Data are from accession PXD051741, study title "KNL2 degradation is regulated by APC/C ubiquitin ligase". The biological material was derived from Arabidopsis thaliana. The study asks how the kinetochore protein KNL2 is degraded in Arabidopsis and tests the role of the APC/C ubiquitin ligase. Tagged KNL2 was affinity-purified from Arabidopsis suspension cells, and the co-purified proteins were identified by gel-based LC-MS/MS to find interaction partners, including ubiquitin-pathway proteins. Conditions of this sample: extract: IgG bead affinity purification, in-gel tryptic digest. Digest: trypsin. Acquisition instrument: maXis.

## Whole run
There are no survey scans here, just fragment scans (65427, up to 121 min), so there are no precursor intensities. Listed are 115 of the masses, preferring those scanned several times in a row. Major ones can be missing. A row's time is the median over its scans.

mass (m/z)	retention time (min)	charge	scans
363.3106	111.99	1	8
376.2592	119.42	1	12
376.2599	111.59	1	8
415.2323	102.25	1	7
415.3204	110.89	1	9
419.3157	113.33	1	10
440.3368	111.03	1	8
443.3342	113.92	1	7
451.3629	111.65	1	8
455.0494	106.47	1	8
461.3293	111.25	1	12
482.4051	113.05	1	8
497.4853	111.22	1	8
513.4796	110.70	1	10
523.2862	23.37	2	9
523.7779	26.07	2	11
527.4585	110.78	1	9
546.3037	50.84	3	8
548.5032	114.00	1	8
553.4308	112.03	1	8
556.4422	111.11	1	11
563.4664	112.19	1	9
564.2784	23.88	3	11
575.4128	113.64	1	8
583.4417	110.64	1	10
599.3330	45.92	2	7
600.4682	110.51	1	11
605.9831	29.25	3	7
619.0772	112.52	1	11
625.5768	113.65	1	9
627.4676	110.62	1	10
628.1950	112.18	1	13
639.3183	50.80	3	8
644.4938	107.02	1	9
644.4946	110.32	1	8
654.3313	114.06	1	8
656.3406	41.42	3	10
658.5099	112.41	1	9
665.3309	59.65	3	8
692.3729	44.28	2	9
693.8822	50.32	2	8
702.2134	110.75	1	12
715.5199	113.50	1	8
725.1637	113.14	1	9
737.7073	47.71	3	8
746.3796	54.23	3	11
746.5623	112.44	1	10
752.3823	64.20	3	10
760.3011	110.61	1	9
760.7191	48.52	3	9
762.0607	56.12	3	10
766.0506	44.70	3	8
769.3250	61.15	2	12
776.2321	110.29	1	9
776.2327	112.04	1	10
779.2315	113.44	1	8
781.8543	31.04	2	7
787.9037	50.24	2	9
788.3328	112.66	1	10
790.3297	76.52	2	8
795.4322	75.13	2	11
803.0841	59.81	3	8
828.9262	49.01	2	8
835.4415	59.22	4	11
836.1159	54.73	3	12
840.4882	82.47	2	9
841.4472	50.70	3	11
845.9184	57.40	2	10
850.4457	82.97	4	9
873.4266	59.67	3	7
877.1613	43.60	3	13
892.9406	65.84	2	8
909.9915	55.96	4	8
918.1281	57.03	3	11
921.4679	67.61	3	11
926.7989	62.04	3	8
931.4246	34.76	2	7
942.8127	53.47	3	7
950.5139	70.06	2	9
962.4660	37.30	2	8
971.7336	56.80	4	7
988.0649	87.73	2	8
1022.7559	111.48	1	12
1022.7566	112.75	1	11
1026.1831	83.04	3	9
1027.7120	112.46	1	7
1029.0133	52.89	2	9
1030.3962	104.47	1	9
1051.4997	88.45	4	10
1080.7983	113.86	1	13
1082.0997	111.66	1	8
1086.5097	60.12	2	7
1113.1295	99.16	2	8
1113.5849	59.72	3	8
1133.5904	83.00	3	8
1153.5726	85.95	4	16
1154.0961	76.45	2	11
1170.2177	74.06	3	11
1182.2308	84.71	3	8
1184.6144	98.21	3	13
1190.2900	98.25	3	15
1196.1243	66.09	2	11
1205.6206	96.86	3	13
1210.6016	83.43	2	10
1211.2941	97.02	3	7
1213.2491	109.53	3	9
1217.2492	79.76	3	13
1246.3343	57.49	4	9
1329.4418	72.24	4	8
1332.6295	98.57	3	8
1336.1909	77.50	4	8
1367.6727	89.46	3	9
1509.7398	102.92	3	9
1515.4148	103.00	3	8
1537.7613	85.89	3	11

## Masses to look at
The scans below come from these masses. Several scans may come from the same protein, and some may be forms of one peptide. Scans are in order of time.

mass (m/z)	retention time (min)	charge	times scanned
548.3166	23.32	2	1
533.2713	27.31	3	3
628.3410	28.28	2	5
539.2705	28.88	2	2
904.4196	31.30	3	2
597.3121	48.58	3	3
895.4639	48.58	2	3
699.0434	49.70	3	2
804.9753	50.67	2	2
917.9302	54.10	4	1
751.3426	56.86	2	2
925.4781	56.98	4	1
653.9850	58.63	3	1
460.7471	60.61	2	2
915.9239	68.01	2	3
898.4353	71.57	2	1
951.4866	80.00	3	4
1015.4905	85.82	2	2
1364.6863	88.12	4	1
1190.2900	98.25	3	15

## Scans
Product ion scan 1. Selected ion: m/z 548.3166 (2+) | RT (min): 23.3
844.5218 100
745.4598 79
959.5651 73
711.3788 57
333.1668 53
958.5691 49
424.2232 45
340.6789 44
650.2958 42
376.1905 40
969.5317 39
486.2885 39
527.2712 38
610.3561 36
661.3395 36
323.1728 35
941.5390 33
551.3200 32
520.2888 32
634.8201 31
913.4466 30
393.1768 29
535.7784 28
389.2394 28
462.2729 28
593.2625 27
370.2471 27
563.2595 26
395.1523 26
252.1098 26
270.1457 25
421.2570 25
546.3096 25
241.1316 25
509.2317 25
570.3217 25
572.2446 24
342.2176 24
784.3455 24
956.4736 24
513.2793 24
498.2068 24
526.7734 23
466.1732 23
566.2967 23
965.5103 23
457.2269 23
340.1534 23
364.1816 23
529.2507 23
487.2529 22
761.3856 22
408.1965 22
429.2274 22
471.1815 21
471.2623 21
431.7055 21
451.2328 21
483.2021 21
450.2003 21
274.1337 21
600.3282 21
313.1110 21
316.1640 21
Sequence: HNVGVTTVLR
Confidence: fairly high
From: Pentatricopeptide repeat-containing protein At1g10270 (GRP23, Q9SY69)
Peaks accounted for: 252.11 b2, 333.17 b3-18, 370.25 y3-17, 408.20 b4, 745.46 y7, 844.52 y8, 941.54 y9-17, 958.57 y9

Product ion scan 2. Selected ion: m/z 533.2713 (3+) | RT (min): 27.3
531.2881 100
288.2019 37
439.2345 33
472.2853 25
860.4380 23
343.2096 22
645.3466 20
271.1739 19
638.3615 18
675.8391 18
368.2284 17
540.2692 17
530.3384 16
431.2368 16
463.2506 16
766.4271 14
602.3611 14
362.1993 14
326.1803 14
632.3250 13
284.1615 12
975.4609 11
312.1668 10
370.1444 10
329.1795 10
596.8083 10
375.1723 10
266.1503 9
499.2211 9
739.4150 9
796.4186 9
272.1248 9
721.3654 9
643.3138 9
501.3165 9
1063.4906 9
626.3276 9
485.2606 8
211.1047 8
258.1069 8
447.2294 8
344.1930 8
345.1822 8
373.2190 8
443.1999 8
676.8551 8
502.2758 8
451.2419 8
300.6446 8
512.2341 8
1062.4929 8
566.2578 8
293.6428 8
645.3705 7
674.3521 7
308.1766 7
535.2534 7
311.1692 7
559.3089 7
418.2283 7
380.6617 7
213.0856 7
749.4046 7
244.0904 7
Sequence: unknown

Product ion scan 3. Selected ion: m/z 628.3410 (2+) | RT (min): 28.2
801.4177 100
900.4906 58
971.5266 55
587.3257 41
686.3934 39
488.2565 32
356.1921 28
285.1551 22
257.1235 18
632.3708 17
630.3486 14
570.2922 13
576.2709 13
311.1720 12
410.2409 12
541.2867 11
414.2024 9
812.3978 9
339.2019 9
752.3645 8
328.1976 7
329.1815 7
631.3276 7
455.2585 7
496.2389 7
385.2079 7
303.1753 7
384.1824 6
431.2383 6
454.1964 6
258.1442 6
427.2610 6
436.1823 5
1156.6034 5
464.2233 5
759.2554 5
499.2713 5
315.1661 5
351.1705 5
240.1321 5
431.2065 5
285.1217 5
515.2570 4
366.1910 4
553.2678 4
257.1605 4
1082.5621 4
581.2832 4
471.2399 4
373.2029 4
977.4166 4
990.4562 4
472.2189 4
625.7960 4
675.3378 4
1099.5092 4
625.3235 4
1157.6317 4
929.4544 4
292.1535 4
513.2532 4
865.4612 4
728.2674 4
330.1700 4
Sequence: VGQAVDVVGQAGR
Confidence: fairly high
From: 26S proteasome non-ATPase regulatory subunit 2 homolog A (RPN1A, Q9SIV2) (or a close relative)
Peaks accounted for: 257.12 int GQA, 257.16 a3, 285.16 b3, 303.18 y3, 328.20 a4, 356.19 b4, 385.21 int AVDV, 431.24 y4, 455.26 b5, 488.26 y5, 541.29 y11-18^2+, 553.27 b6-17, 570.29 b6, 587.33 y6, 686.39 y7, 801.42 y8, 900.49 y9, 971.53 y10, 1082.56 y11-17, 1156.60 y12

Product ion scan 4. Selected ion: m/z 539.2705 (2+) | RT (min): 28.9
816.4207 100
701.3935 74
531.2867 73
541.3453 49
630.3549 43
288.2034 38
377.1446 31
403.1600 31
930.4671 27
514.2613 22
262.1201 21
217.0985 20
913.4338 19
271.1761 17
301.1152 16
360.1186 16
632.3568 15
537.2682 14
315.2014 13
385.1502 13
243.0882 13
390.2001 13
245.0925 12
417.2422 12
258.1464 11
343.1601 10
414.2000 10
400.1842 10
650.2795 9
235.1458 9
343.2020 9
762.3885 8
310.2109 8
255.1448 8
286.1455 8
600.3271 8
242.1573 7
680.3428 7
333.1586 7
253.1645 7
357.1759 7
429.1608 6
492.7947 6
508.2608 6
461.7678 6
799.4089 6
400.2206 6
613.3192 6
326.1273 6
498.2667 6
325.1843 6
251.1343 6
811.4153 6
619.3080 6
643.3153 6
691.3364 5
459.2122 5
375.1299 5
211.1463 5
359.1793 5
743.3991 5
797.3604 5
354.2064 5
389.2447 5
Sequence: FNDAVNEIR
Confidence: high
From: Protein transport protein SEC24 C (SEC24C, Q9M081)
Peaks accounted for: 245.09 b2-17, 262.12 b2, 271.18 y2-17, 288.20 y2, 301.12 int NDA, 343.16 int VNE, 357.18 int NEI, 360.12 b3-17, 377.14 b3, 400.18 int NDAV, 400.22 y3-17, 414.20 int AVNE, 417.24 y3, 514.26 y4-17, 531.29 y4, 630.35 y5, 701.39 y6, 816.42 y7, 913.43 y8-17, 930.47 y8

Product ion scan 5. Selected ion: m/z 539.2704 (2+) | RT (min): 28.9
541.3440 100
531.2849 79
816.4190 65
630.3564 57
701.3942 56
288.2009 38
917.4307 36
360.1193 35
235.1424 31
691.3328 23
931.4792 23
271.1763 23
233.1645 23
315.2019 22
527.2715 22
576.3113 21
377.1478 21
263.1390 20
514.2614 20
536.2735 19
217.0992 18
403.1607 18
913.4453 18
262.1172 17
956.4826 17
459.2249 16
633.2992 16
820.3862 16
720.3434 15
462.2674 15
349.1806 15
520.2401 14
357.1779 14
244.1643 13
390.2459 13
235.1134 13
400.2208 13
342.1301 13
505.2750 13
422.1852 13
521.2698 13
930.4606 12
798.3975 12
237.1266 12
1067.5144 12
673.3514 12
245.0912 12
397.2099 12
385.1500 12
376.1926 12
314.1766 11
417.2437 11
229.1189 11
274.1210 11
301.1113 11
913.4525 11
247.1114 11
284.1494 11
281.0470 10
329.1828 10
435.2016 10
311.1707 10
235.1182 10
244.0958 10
Same precursor as scan 4 and at about the same time. The peaks in common include that scan's b3, y2, y3, y4, y5, y6, y7 and y8.
Sequence: FNDAVNEIR
Confidence: high
From: Protein transport protein SEC24 C (SEC24C, Q9M081)
Peaks accounted for: 245.09 b2-17, 262.12 b2, 271.18 y2-17, 288.20 y2, 301.11 int NDA, 357.18 int NEI, 360.12 b3-17, 377.15 b3, 400.22 y3-17, 417.24 y3, 514.26 y4-17, 531.28 y4, 630.36 y5, 701.39 y6, 798.40 y7-18, 816.42 y7, 913.45 y8-17, 930.46 y8

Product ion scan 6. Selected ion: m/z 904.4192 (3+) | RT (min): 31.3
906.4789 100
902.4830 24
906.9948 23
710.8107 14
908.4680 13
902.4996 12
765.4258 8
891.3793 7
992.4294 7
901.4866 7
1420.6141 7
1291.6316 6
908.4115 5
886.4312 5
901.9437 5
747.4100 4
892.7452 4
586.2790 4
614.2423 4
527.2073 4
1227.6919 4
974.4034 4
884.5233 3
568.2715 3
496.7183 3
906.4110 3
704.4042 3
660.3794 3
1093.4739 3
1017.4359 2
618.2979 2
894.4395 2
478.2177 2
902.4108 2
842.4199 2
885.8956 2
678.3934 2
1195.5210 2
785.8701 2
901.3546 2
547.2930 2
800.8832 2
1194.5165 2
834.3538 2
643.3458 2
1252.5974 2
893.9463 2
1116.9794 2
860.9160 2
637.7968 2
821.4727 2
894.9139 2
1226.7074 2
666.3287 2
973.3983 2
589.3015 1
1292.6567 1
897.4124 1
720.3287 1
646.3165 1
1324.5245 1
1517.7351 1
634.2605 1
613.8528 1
Sequence: IHNISLSPANEDPETTTGNNQDSEK
Confidence: fairly high
From: Pentatricopeptide repeat-containing protein At1g10270 (GRP23, Q9SY69)
Peaks accounted for: 478.22 y4, 496.72 y9^2+, 527.21 int PANED, 547.29 b5-18, 637.80 b12-17^2+, 646.32 b12^2+, 660.38 b6-18, 678.39 b6, 710.81 y13^2+, 720.33 y6, 747.41 b7-18, 765.43 b7, 800.88 b15-18^2+, 834.35 y7, 891.38 y8, 901.94 b17-18^2+, 902.41 b17-17^2+, 974.40 y9-18, 992.43 y9, 1017.44 y19^2+, 1093.47 y10, 1194.52 y11, 1195.52 y11 iso1, 1291.63 b12, 1420.61 y13, 1517.74 b14

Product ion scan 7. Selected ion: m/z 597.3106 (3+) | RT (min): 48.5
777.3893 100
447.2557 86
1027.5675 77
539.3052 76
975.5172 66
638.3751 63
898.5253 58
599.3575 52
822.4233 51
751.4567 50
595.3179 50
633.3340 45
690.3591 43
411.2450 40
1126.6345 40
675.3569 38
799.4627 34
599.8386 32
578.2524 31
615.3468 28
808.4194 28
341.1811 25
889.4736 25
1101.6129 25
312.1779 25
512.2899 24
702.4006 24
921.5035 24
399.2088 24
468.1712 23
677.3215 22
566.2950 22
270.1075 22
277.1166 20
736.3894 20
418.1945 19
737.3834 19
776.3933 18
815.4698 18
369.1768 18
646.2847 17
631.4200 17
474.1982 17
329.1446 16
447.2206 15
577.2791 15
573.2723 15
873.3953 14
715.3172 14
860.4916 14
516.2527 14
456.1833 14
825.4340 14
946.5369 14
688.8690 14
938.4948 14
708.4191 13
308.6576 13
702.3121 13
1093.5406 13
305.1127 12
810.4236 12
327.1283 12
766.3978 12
Sequence: TASGPSYVEFLVQVHR
Confidence: high
From: Protein transport protein SEC24 C (SEC24C, Q9M081)
Peaks accounted for: 312.18 y2, 329.14 int SGPS, 411.25 y3, 447.22 int PSYV, 539.31 y4, 638.38 y5, 646.28 b7-18, 688.87 y11^2+, 751.46 y6, 898.53 y7, 1027.57 y8, 1126.63 y9

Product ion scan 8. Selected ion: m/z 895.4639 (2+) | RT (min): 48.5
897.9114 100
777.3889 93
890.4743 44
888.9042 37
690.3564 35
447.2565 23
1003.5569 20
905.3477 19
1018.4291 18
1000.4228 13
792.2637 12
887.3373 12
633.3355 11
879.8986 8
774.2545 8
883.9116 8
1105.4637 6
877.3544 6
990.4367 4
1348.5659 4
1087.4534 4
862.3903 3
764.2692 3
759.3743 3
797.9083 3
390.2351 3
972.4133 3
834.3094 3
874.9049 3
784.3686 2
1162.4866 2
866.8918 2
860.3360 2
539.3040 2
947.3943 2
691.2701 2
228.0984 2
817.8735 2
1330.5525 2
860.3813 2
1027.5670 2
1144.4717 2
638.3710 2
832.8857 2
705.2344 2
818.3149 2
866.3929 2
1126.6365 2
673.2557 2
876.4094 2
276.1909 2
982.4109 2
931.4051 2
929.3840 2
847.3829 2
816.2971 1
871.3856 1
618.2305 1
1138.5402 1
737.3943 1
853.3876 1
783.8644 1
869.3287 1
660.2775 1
Same neutral mass as scan 7, in a different charge state and at about the same time. The peaks in common include that scan's y4, y5, y8 and y9.
Sequence: TASGPSYVEFLVQVHR
Confidence: fairly high
From: Protein transport protein SEC24 C (SEC24C, Q9M081)
Peaks accounted for: 539.30 y4, 638.37 y5, 737.39 y12^2+, 1027.57 y8, 1126.64 y9

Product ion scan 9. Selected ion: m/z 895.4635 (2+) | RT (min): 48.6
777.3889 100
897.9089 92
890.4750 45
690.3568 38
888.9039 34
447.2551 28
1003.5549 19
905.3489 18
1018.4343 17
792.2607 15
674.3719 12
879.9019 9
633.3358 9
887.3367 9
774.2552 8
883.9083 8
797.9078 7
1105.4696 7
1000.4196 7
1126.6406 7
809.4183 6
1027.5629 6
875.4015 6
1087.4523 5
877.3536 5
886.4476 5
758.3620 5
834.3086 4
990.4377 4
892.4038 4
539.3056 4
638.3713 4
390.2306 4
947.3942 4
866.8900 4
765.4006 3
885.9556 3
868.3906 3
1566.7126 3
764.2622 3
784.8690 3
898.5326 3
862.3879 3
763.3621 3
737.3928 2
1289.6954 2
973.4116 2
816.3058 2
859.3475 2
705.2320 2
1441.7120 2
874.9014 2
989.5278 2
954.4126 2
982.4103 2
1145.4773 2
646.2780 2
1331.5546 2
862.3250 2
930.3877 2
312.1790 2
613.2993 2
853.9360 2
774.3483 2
The same precursor as scan 8 and at about the same time. The peaks in common include scan 8's y4, y5, y8, y9 and y12^2+.
Sequence: TASGPSYVEFLVQVHR
Confidence: fairly high
From: Protein transport protein SEC24 C (SEC24C, Q9M081)
Peaks accounted for: 312.18 y2, 539.31 y4, 638.37 y5, 646.28 b7-18, 737.39 y12^2+, 763.36 b8, 809.42 y14^2+, 886.45 p-18^2+, 892.40 b9, 898.53 y7, 1027.56 y8, 1126.64 y9, 1289.70 y10

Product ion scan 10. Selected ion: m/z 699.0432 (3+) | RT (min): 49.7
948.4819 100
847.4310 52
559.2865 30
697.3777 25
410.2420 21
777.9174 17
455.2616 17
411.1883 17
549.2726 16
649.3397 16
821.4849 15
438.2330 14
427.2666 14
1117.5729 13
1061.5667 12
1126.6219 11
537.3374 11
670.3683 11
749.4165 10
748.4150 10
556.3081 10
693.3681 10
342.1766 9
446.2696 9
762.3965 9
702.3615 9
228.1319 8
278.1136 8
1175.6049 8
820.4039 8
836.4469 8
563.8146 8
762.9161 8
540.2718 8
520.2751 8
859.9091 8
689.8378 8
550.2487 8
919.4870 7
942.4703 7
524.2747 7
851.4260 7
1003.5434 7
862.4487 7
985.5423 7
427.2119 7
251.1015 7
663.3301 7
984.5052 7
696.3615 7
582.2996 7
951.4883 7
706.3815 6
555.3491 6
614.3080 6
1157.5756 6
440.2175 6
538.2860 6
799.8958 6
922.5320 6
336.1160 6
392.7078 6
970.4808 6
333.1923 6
Sequence: QLDALGGTGGVGFTPHVIEVK
Confidence: fairly high
From: AT-hook motif nuclear-localized protein 13 (AHL13, Q940I0)
Peaks accounted for: 411.19 b4-17, 524.27 b5-17, 563.81 y10^2+, 670.37 y13^2+, 693.37 p-17^3+, 777.92 y16^2+, 821.48 y7, 922.53 y8, 951.49 b11-18, 1126.62 y10

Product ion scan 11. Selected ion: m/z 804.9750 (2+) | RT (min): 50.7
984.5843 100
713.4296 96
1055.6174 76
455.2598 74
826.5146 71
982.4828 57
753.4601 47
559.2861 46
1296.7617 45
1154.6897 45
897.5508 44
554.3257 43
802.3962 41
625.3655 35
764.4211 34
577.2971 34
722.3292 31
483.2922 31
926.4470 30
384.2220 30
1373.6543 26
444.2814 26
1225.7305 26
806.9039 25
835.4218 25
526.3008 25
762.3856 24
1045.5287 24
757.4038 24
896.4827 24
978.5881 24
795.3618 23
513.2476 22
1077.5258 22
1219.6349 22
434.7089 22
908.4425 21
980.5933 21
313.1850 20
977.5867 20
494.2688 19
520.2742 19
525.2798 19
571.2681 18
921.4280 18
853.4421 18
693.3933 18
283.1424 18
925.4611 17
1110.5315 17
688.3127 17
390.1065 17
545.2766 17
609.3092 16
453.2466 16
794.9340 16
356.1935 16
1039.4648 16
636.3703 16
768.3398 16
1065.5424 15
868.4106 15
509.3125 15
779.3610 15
Sequence: AAAVAAVASAIPTVAAVR
Confidence: fairly high
From: Early nodulin-93 (At5g25940, A0A178U994)
Peaks accounted for: 313.19 b4, 384.22 b5, 455.26 b6, 554.33 b7, 625.37 b8, 713.43 y7, 826.51 y8, 897.55 y9, 984.58 y10, 1055.62 y11, 1154.69 y12, 1225.73 y13, 1296.76 y14

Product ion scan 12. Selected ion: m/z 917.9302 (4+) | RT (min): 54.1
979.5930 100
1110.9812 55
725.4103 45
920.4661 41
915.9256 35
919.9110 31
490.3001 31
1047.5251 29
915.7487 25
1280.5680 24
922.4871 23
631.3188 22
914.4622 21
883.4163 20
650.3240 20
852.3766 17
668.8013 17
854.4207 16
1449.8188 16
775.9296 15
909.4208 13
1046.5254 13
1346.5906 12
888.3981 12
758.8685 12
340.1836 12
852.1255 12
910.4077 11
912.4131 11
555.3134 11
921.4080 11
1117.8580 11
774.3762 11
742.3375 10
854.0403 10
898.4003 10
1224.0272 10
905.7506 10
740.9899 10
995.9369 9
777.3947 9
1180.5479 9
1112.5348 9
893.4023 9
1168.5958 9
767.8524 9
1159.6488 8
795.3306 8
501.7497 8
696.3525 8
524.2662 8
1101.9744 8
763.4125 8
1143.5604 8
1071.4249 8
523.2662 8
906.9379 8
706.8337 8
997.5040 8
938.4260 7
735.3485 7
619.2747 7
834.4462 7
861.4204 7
Sequence: not identified

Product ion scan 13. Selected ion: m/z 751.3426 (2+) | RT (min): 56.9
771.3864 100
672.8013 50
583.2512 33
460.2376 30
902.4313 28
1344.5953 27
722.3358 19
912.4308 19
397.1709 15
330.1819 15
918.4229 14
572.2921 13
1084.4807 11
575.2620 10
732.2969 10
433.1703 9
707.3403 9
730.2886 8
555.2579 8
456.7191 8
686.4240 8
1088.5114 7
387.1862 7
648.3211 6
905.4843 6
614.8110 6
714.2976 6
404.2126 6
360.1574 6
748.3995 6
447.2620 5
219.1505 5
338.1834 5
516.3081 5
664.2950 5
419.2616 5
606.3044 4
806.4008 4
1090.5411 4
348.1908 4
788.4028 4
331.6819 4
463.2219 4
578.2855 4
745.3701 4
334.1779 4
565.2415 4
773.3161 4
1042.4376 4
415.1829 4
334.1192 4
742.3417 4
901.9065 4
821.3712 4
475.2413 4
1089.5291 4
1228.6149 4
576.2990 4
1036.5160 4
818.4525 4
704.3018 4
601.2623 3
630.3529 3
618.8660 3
Sequence: not identified
Part of the spectrum fits: LSFVEMVVPYGDPNEPHYR (3+, m/z 750.36): 338.18 y2, 348.19 b3, 447.26 b4, 475.24 y3, 572.29 y4, 576.30 b5, 707.34 b6, 905.48 b8, 912.43 y7, 1084.48 y9, 1344.60 y11

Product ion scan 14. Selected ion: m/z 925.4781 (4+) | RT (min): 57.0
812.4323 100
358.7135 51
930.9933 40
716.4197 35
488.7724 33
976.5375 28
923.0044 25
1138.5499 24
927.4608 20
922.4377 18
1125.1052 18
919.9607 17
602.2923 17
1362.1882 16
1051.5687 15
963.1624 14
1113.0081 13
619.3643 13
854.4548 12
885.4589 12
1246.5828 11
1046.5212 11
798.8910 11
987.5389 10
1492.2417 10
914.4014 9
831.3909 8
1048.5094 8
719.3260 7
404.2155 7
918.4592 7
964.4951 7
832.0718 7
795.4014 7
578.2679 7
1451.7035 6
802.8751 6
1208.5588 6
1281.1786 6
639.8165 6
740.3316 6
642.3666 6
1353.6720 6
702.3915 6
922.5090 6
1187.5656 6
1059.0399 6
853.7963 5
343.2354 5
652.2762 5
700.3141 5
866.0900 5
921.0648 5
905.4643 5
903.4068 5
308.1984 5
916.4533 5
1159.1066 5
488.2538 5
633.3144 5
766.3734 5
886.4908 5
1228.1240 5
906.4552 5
Sequence: YPNLNPIPNDPSQFQIPQNHTPPIPYPPIPHR
Confidence: fairly high
From: Pentatricopeptide repeat-containing protein At1g10270 (GRP23, Q9SY69)
Peaks accounted for: 308.20 int PIP, 358.71 y6^2+, 488.25 b4, 488.77 y8^2+, 578.27 int PQNHT, 602.29 b5, 619.36 y5, 642.37 y11^2+, 716.42 y6, 795.40 b7-17, 812.43 b7, 854.45 y22^3+, 930.99 y16^2+, 963.16 y25^3+, 976.54 y8, 987.54 y17^2+, 1051.57 y18^2+, 1125.11 y19^2+, 1138.55 b10, 1281.18 y22^2+, 1353.67 b24-17^2+, 1362.19 b24^2+, 1492.24 b26^2+

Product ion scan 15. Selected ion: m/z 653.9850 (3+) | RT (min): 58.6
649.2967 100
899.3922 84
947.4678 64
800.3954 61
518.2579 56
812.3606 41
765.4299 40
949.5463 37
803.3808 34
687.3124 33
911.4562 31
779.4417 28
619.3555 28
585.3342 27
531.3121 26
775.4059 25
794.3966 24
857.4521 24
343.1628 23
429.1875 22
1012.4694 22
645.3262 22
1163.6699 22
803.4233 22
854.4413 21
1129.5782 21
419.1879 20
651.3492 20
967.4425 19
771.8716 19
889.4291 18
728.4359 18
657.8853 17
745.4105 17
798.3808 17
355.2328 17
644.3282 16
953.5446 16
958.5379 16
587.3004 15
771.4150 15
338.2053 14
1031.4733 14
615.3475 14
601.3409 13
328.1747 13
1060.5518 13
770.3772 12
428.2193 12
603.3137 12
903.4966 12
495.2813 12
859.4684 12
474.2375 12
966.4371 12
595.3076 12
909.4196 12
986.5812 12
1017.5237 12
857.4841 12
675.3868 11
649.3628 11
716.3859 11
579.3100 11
Sequence: KGEPSGMLFLSYMVEDR as its M+1 isotope
Confidence: high
From: Protein transport protein SEC24 C (SEC24C, Q9M081)
Peaks accounted for: 419.19 y3, 474.24 b9^2+, 518.26 y4, 649.30 y5, 687.31 b7, 800.40 b8, 812.36 y6, 899.39 y7, 947.47 b9, 1012.47 y8, 1060.55 b10, 1129.58 b11-18

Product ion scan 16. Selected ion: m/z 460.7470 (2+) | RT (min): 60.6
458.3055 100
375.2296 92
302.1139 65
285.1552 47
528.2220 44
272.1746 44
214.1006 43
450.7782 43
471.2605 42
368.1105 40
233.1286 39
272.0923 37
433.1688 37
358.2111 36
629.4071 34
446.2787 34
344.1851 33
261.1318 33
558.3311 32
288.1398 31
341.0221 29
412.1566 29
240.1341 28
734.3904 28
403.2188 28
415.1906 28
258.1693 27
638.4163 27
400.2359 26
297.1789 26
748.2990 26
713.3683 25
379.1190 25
Sequence: no confident match

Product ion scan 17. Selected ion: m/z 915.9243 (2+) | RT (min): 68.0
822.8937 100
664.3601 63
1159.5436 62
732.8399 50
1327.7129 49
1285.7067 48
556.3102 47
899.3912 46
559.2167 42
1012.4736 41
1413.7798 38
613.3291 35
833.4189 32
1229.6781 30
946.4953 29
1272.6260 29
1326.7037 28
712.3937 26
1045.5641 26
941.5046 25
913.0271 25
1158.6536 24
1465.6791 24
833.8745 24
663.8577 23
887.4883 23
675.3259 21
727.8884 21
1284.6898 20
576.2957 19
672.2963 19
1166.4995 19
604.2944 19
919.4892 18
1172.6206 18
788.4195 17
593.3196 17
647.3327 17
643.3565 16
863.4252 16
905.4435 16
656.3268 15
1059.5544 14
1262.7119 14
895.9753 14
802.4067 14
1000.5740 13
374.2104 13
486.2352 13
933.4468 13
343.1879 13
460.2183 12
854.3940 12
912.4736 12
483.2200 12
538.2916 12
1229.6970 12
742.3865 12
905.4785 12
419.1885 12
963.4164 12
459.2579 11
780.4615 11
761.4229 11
Sequence: GEPSGMLFLSYMVEDR
Confidence: fairly high
From: Protein transport protein SEC24 C (SEC24C, Q9M081)
Peaks accounted for: 419.19 y3, 486.24 int PSGML, 559.22 b6, 672.30 b7, 822.89 y14^2+, 899.39 y7, 1012.47 y8, 1159.54 y9, 1272.63 y10

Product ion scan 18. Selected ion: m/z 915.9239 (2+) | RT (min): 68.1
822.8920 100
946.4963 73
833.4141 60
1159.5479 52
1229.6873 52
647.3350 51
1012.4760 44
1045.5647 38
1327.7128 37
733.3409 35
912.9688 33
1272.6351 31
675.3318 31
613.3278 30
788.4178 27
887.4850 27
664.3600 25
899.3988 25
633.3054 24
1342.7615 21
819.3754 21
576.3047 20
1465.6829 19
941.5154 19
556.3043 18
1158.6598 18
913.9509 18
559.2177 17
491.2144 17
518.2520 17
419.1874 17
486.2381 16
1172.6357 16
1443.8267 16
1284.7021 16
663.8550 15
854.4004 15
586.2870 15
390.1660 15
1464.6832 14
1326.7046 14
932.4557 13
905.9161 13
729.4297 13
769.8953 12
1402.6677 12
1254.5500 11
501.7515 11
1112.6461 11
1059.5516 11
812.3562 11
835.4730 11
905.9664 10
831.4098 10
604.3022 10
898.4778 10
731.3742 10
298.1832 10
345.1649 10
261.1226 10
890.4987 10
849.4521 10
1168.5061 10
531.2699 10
The same precursor as scan 17 and at about the same time. Recurring here: scan 17's b6, y3, y7, y8, y9, y10 and y14^2+.
Sequence: GEPSGMLFLSYMVEDR
Confidence: high
From: Protein transport protein SEC24 C (SEC24C, Q9M081)
Peaks accounted for: 419.19 y3, 486.24 int PSGML, 518.25 y4, 559.22 b6, 633.31 int PSGMLF, 812.36 y6, 819.38 b8, 822.89 y14^2+, 899.40 y7, 932.46 b9, 1012.48 y8, 1159.55 y9, 1272.64 y10

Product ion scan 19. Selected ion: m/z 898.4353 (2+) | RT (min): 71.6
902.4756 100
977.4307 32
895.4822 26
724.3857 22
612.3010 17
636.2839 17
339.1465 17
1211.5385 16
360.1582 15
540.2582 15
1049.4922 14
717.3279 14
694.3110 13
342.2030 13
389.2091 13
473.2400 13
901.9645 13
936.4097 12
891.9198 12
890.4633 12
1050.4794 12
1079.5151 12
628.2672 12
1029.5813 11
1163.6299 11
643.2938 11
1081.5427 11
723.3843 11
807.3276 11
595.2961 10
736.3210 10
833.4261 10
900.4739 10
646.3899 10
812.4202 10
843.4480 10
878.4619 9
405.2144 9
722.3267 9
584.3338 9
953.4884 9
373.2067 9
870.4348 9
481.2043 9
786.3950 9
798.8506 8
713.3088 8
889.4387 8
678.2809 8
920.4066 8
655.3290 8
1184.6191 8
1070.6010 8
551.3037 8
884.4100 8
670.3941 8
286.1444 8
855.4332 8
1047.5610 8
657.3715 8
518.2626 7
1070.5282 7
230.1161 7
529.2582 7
Sequence: no reliable match

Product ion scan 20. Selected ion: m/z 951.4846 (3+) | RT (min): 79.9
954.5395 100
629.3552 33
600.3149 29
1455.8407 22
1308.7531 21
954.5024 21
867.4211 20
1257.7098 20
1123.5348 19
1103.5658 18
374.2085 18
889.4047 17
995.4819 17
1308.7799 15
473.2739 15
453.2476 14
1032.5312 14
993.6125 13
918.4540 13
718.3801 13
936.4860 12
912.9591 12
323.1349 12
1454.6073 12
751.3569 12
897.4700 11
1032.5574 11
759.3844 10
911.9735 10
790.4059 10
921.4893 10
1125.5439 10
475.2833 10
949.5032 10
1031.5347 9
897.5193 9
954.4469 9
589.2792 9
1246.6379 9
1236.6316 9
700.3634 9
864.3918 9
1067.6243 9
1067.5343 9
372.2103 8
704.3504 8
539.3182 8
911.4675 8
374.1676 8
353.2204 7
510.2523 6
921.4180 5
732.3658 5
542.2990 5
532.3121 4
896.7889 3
Sequence: [Acetyl]-LFAVSSAAEIPNQFVLQQYDNQLSK
Confidence: fairly high
From: Protein transport protein SEC24 C (SEC24C, Q9M081)
Peaks accounted for: 374.21 b3, 453.25 int IPNQ, 473.27 b4, 475.28 y4, 542.30 b5-18, 700.36 b7-18, 704.35 y6, 718.38 b7, 867.42 y7, 911.47 y15^2+, 911.97 y15^2+ iso1, 918.45 b9, 995.48 y8, 1031.53 b10, 1032.53 y17^2+, 1103.57 y19^2+, 1123.53 y9, 1236.63 y10

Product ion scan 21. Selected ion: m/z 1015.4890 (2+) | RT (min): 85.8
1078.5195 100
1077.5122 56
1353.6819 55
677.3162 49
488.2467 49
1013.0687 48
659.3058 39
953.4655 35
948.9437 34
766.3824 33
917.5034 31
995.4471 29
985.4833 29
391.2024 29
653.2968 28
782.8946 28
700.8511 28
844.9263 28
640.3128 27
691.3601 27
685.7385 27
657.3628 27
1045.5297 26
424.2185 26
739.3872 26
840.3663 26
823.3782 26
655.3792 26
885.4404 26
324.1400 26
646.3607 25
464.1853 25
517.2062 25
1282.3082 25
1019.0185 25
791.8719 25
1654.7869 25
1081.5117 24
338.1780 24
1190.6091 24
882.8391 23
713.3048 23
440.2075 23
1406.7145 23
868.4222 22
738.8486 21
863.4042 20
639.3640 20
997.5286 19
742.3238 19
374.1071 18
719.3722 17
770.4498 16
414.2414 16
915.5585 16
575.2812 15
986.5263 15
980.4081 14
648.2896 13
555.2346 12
Sequence: DFIDSVYLPFDIVEDSR
Confidence: fairly high
From: Heat shock 70 kDa protein 17 (HSP70-17, F4JMJ1)
Peaks accounted for: 659.31 b6-18, 677.32 b6, 840.37 b7, 953.47 b8, 1077.51 y9, 1190.61 y10, 1353.68 y11, 1654.79 y14

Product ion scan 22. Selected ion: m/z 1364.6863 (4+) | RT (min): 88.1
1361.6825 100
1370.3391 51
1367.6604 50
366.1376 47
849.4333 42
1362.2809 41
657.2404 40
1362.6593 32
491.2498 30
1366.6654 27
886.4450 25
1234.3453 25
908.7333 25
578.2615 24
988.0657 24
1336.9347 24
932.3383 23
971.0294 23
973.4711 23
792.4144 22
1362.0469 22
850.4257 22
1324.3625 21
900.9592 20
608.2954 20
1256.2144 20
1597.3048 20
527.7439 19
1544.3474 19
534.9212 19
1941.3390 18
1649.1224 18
Sequence: none found

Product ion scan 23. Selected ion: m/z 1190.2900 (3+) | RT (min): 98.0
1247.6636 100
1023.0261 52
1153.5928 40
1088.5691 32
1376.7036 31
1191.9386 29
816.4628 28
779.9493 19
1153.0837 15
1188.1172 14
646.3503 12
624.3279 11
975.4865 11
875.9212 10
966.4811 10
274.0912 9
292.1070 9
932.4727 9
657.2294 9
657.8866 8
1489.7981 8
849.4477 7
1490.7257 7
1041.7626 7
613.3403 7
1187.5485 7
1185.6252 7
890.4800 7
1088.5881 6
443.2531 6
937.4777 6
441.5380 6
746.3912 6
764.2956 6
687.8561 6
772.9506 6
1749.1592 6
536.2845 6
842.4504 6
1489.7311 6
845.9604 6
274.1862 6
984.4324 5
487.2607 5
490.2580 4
Sequence: not identified

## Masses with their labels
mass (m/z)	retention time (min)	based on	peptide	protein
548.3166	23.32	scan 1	HNVGVTTVLR	GRP23
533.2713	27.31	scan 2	unlabelled	-
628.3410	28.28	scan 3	VGQAVDVVGQAGR	RPN1A (or a close relative)
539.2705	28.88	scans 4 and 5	FNDAVNEIR	SEC24C
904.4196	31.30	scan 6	IHNISLSPANEDPETTTGNNQDSEK	GRP23
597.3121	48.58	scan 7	TASGPSYVEFLVQVHR	SEC24C
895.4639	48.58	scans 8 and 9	TASGPSYVEFLVQVHR	SEC24C
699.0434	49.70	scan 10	QLDALGGTGGVGFTPHVIEVK	AHL13
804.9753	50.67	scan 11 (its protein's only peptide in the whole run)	AAAVAAVASAIPTVAAVR	Early nodulin-93 (A0A178U994) (rests on one peptide)
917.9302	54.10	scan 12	unlabelled	-
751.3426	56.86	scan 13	unlabelled	-
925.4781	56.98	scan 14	YPNLNPIPNDPSQFQIPQNHTPPIPYPPIPHR	GRP23
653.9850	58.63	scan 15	KGEPSGMLFLSYMVEDR as its M+1 isotope	SEC24C
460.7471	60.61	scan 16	unlabelled	-
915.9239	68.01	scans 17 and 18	GEPSGMLFLSYMVEDR	SEC24C
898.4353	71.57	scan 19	unlabelled	-
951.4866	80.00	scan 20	[Acetyl]-LFAVSSAAEIPNQFVLQQYDNQLSK	SEC24C
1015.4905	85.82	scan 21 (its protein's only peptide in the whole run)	DFIDSVYLPFDIVEDSR	HSP70-17 (rests on one peptide)
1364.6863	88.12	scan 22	unlabelled	-
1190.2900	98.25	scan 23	unlabelled	-

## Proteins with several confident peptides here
- Scans 1, 6 and 14: 3 peptides of Pentatricopeptide repeat-containing protein At1g10270 (GRP23, Q9SY69). These scans cover residues 30-86 and 570-579 of its 913 residues.
- Scans 4, 5, 7, 8, 9, 15, 17, 18 and 20: 5 peptides of Protein transport protein SEC24 C (SEC24C, Q9M081). These scans cover residues 993-1017, 1019-1027 and 1041-1073 of its 1080 residues.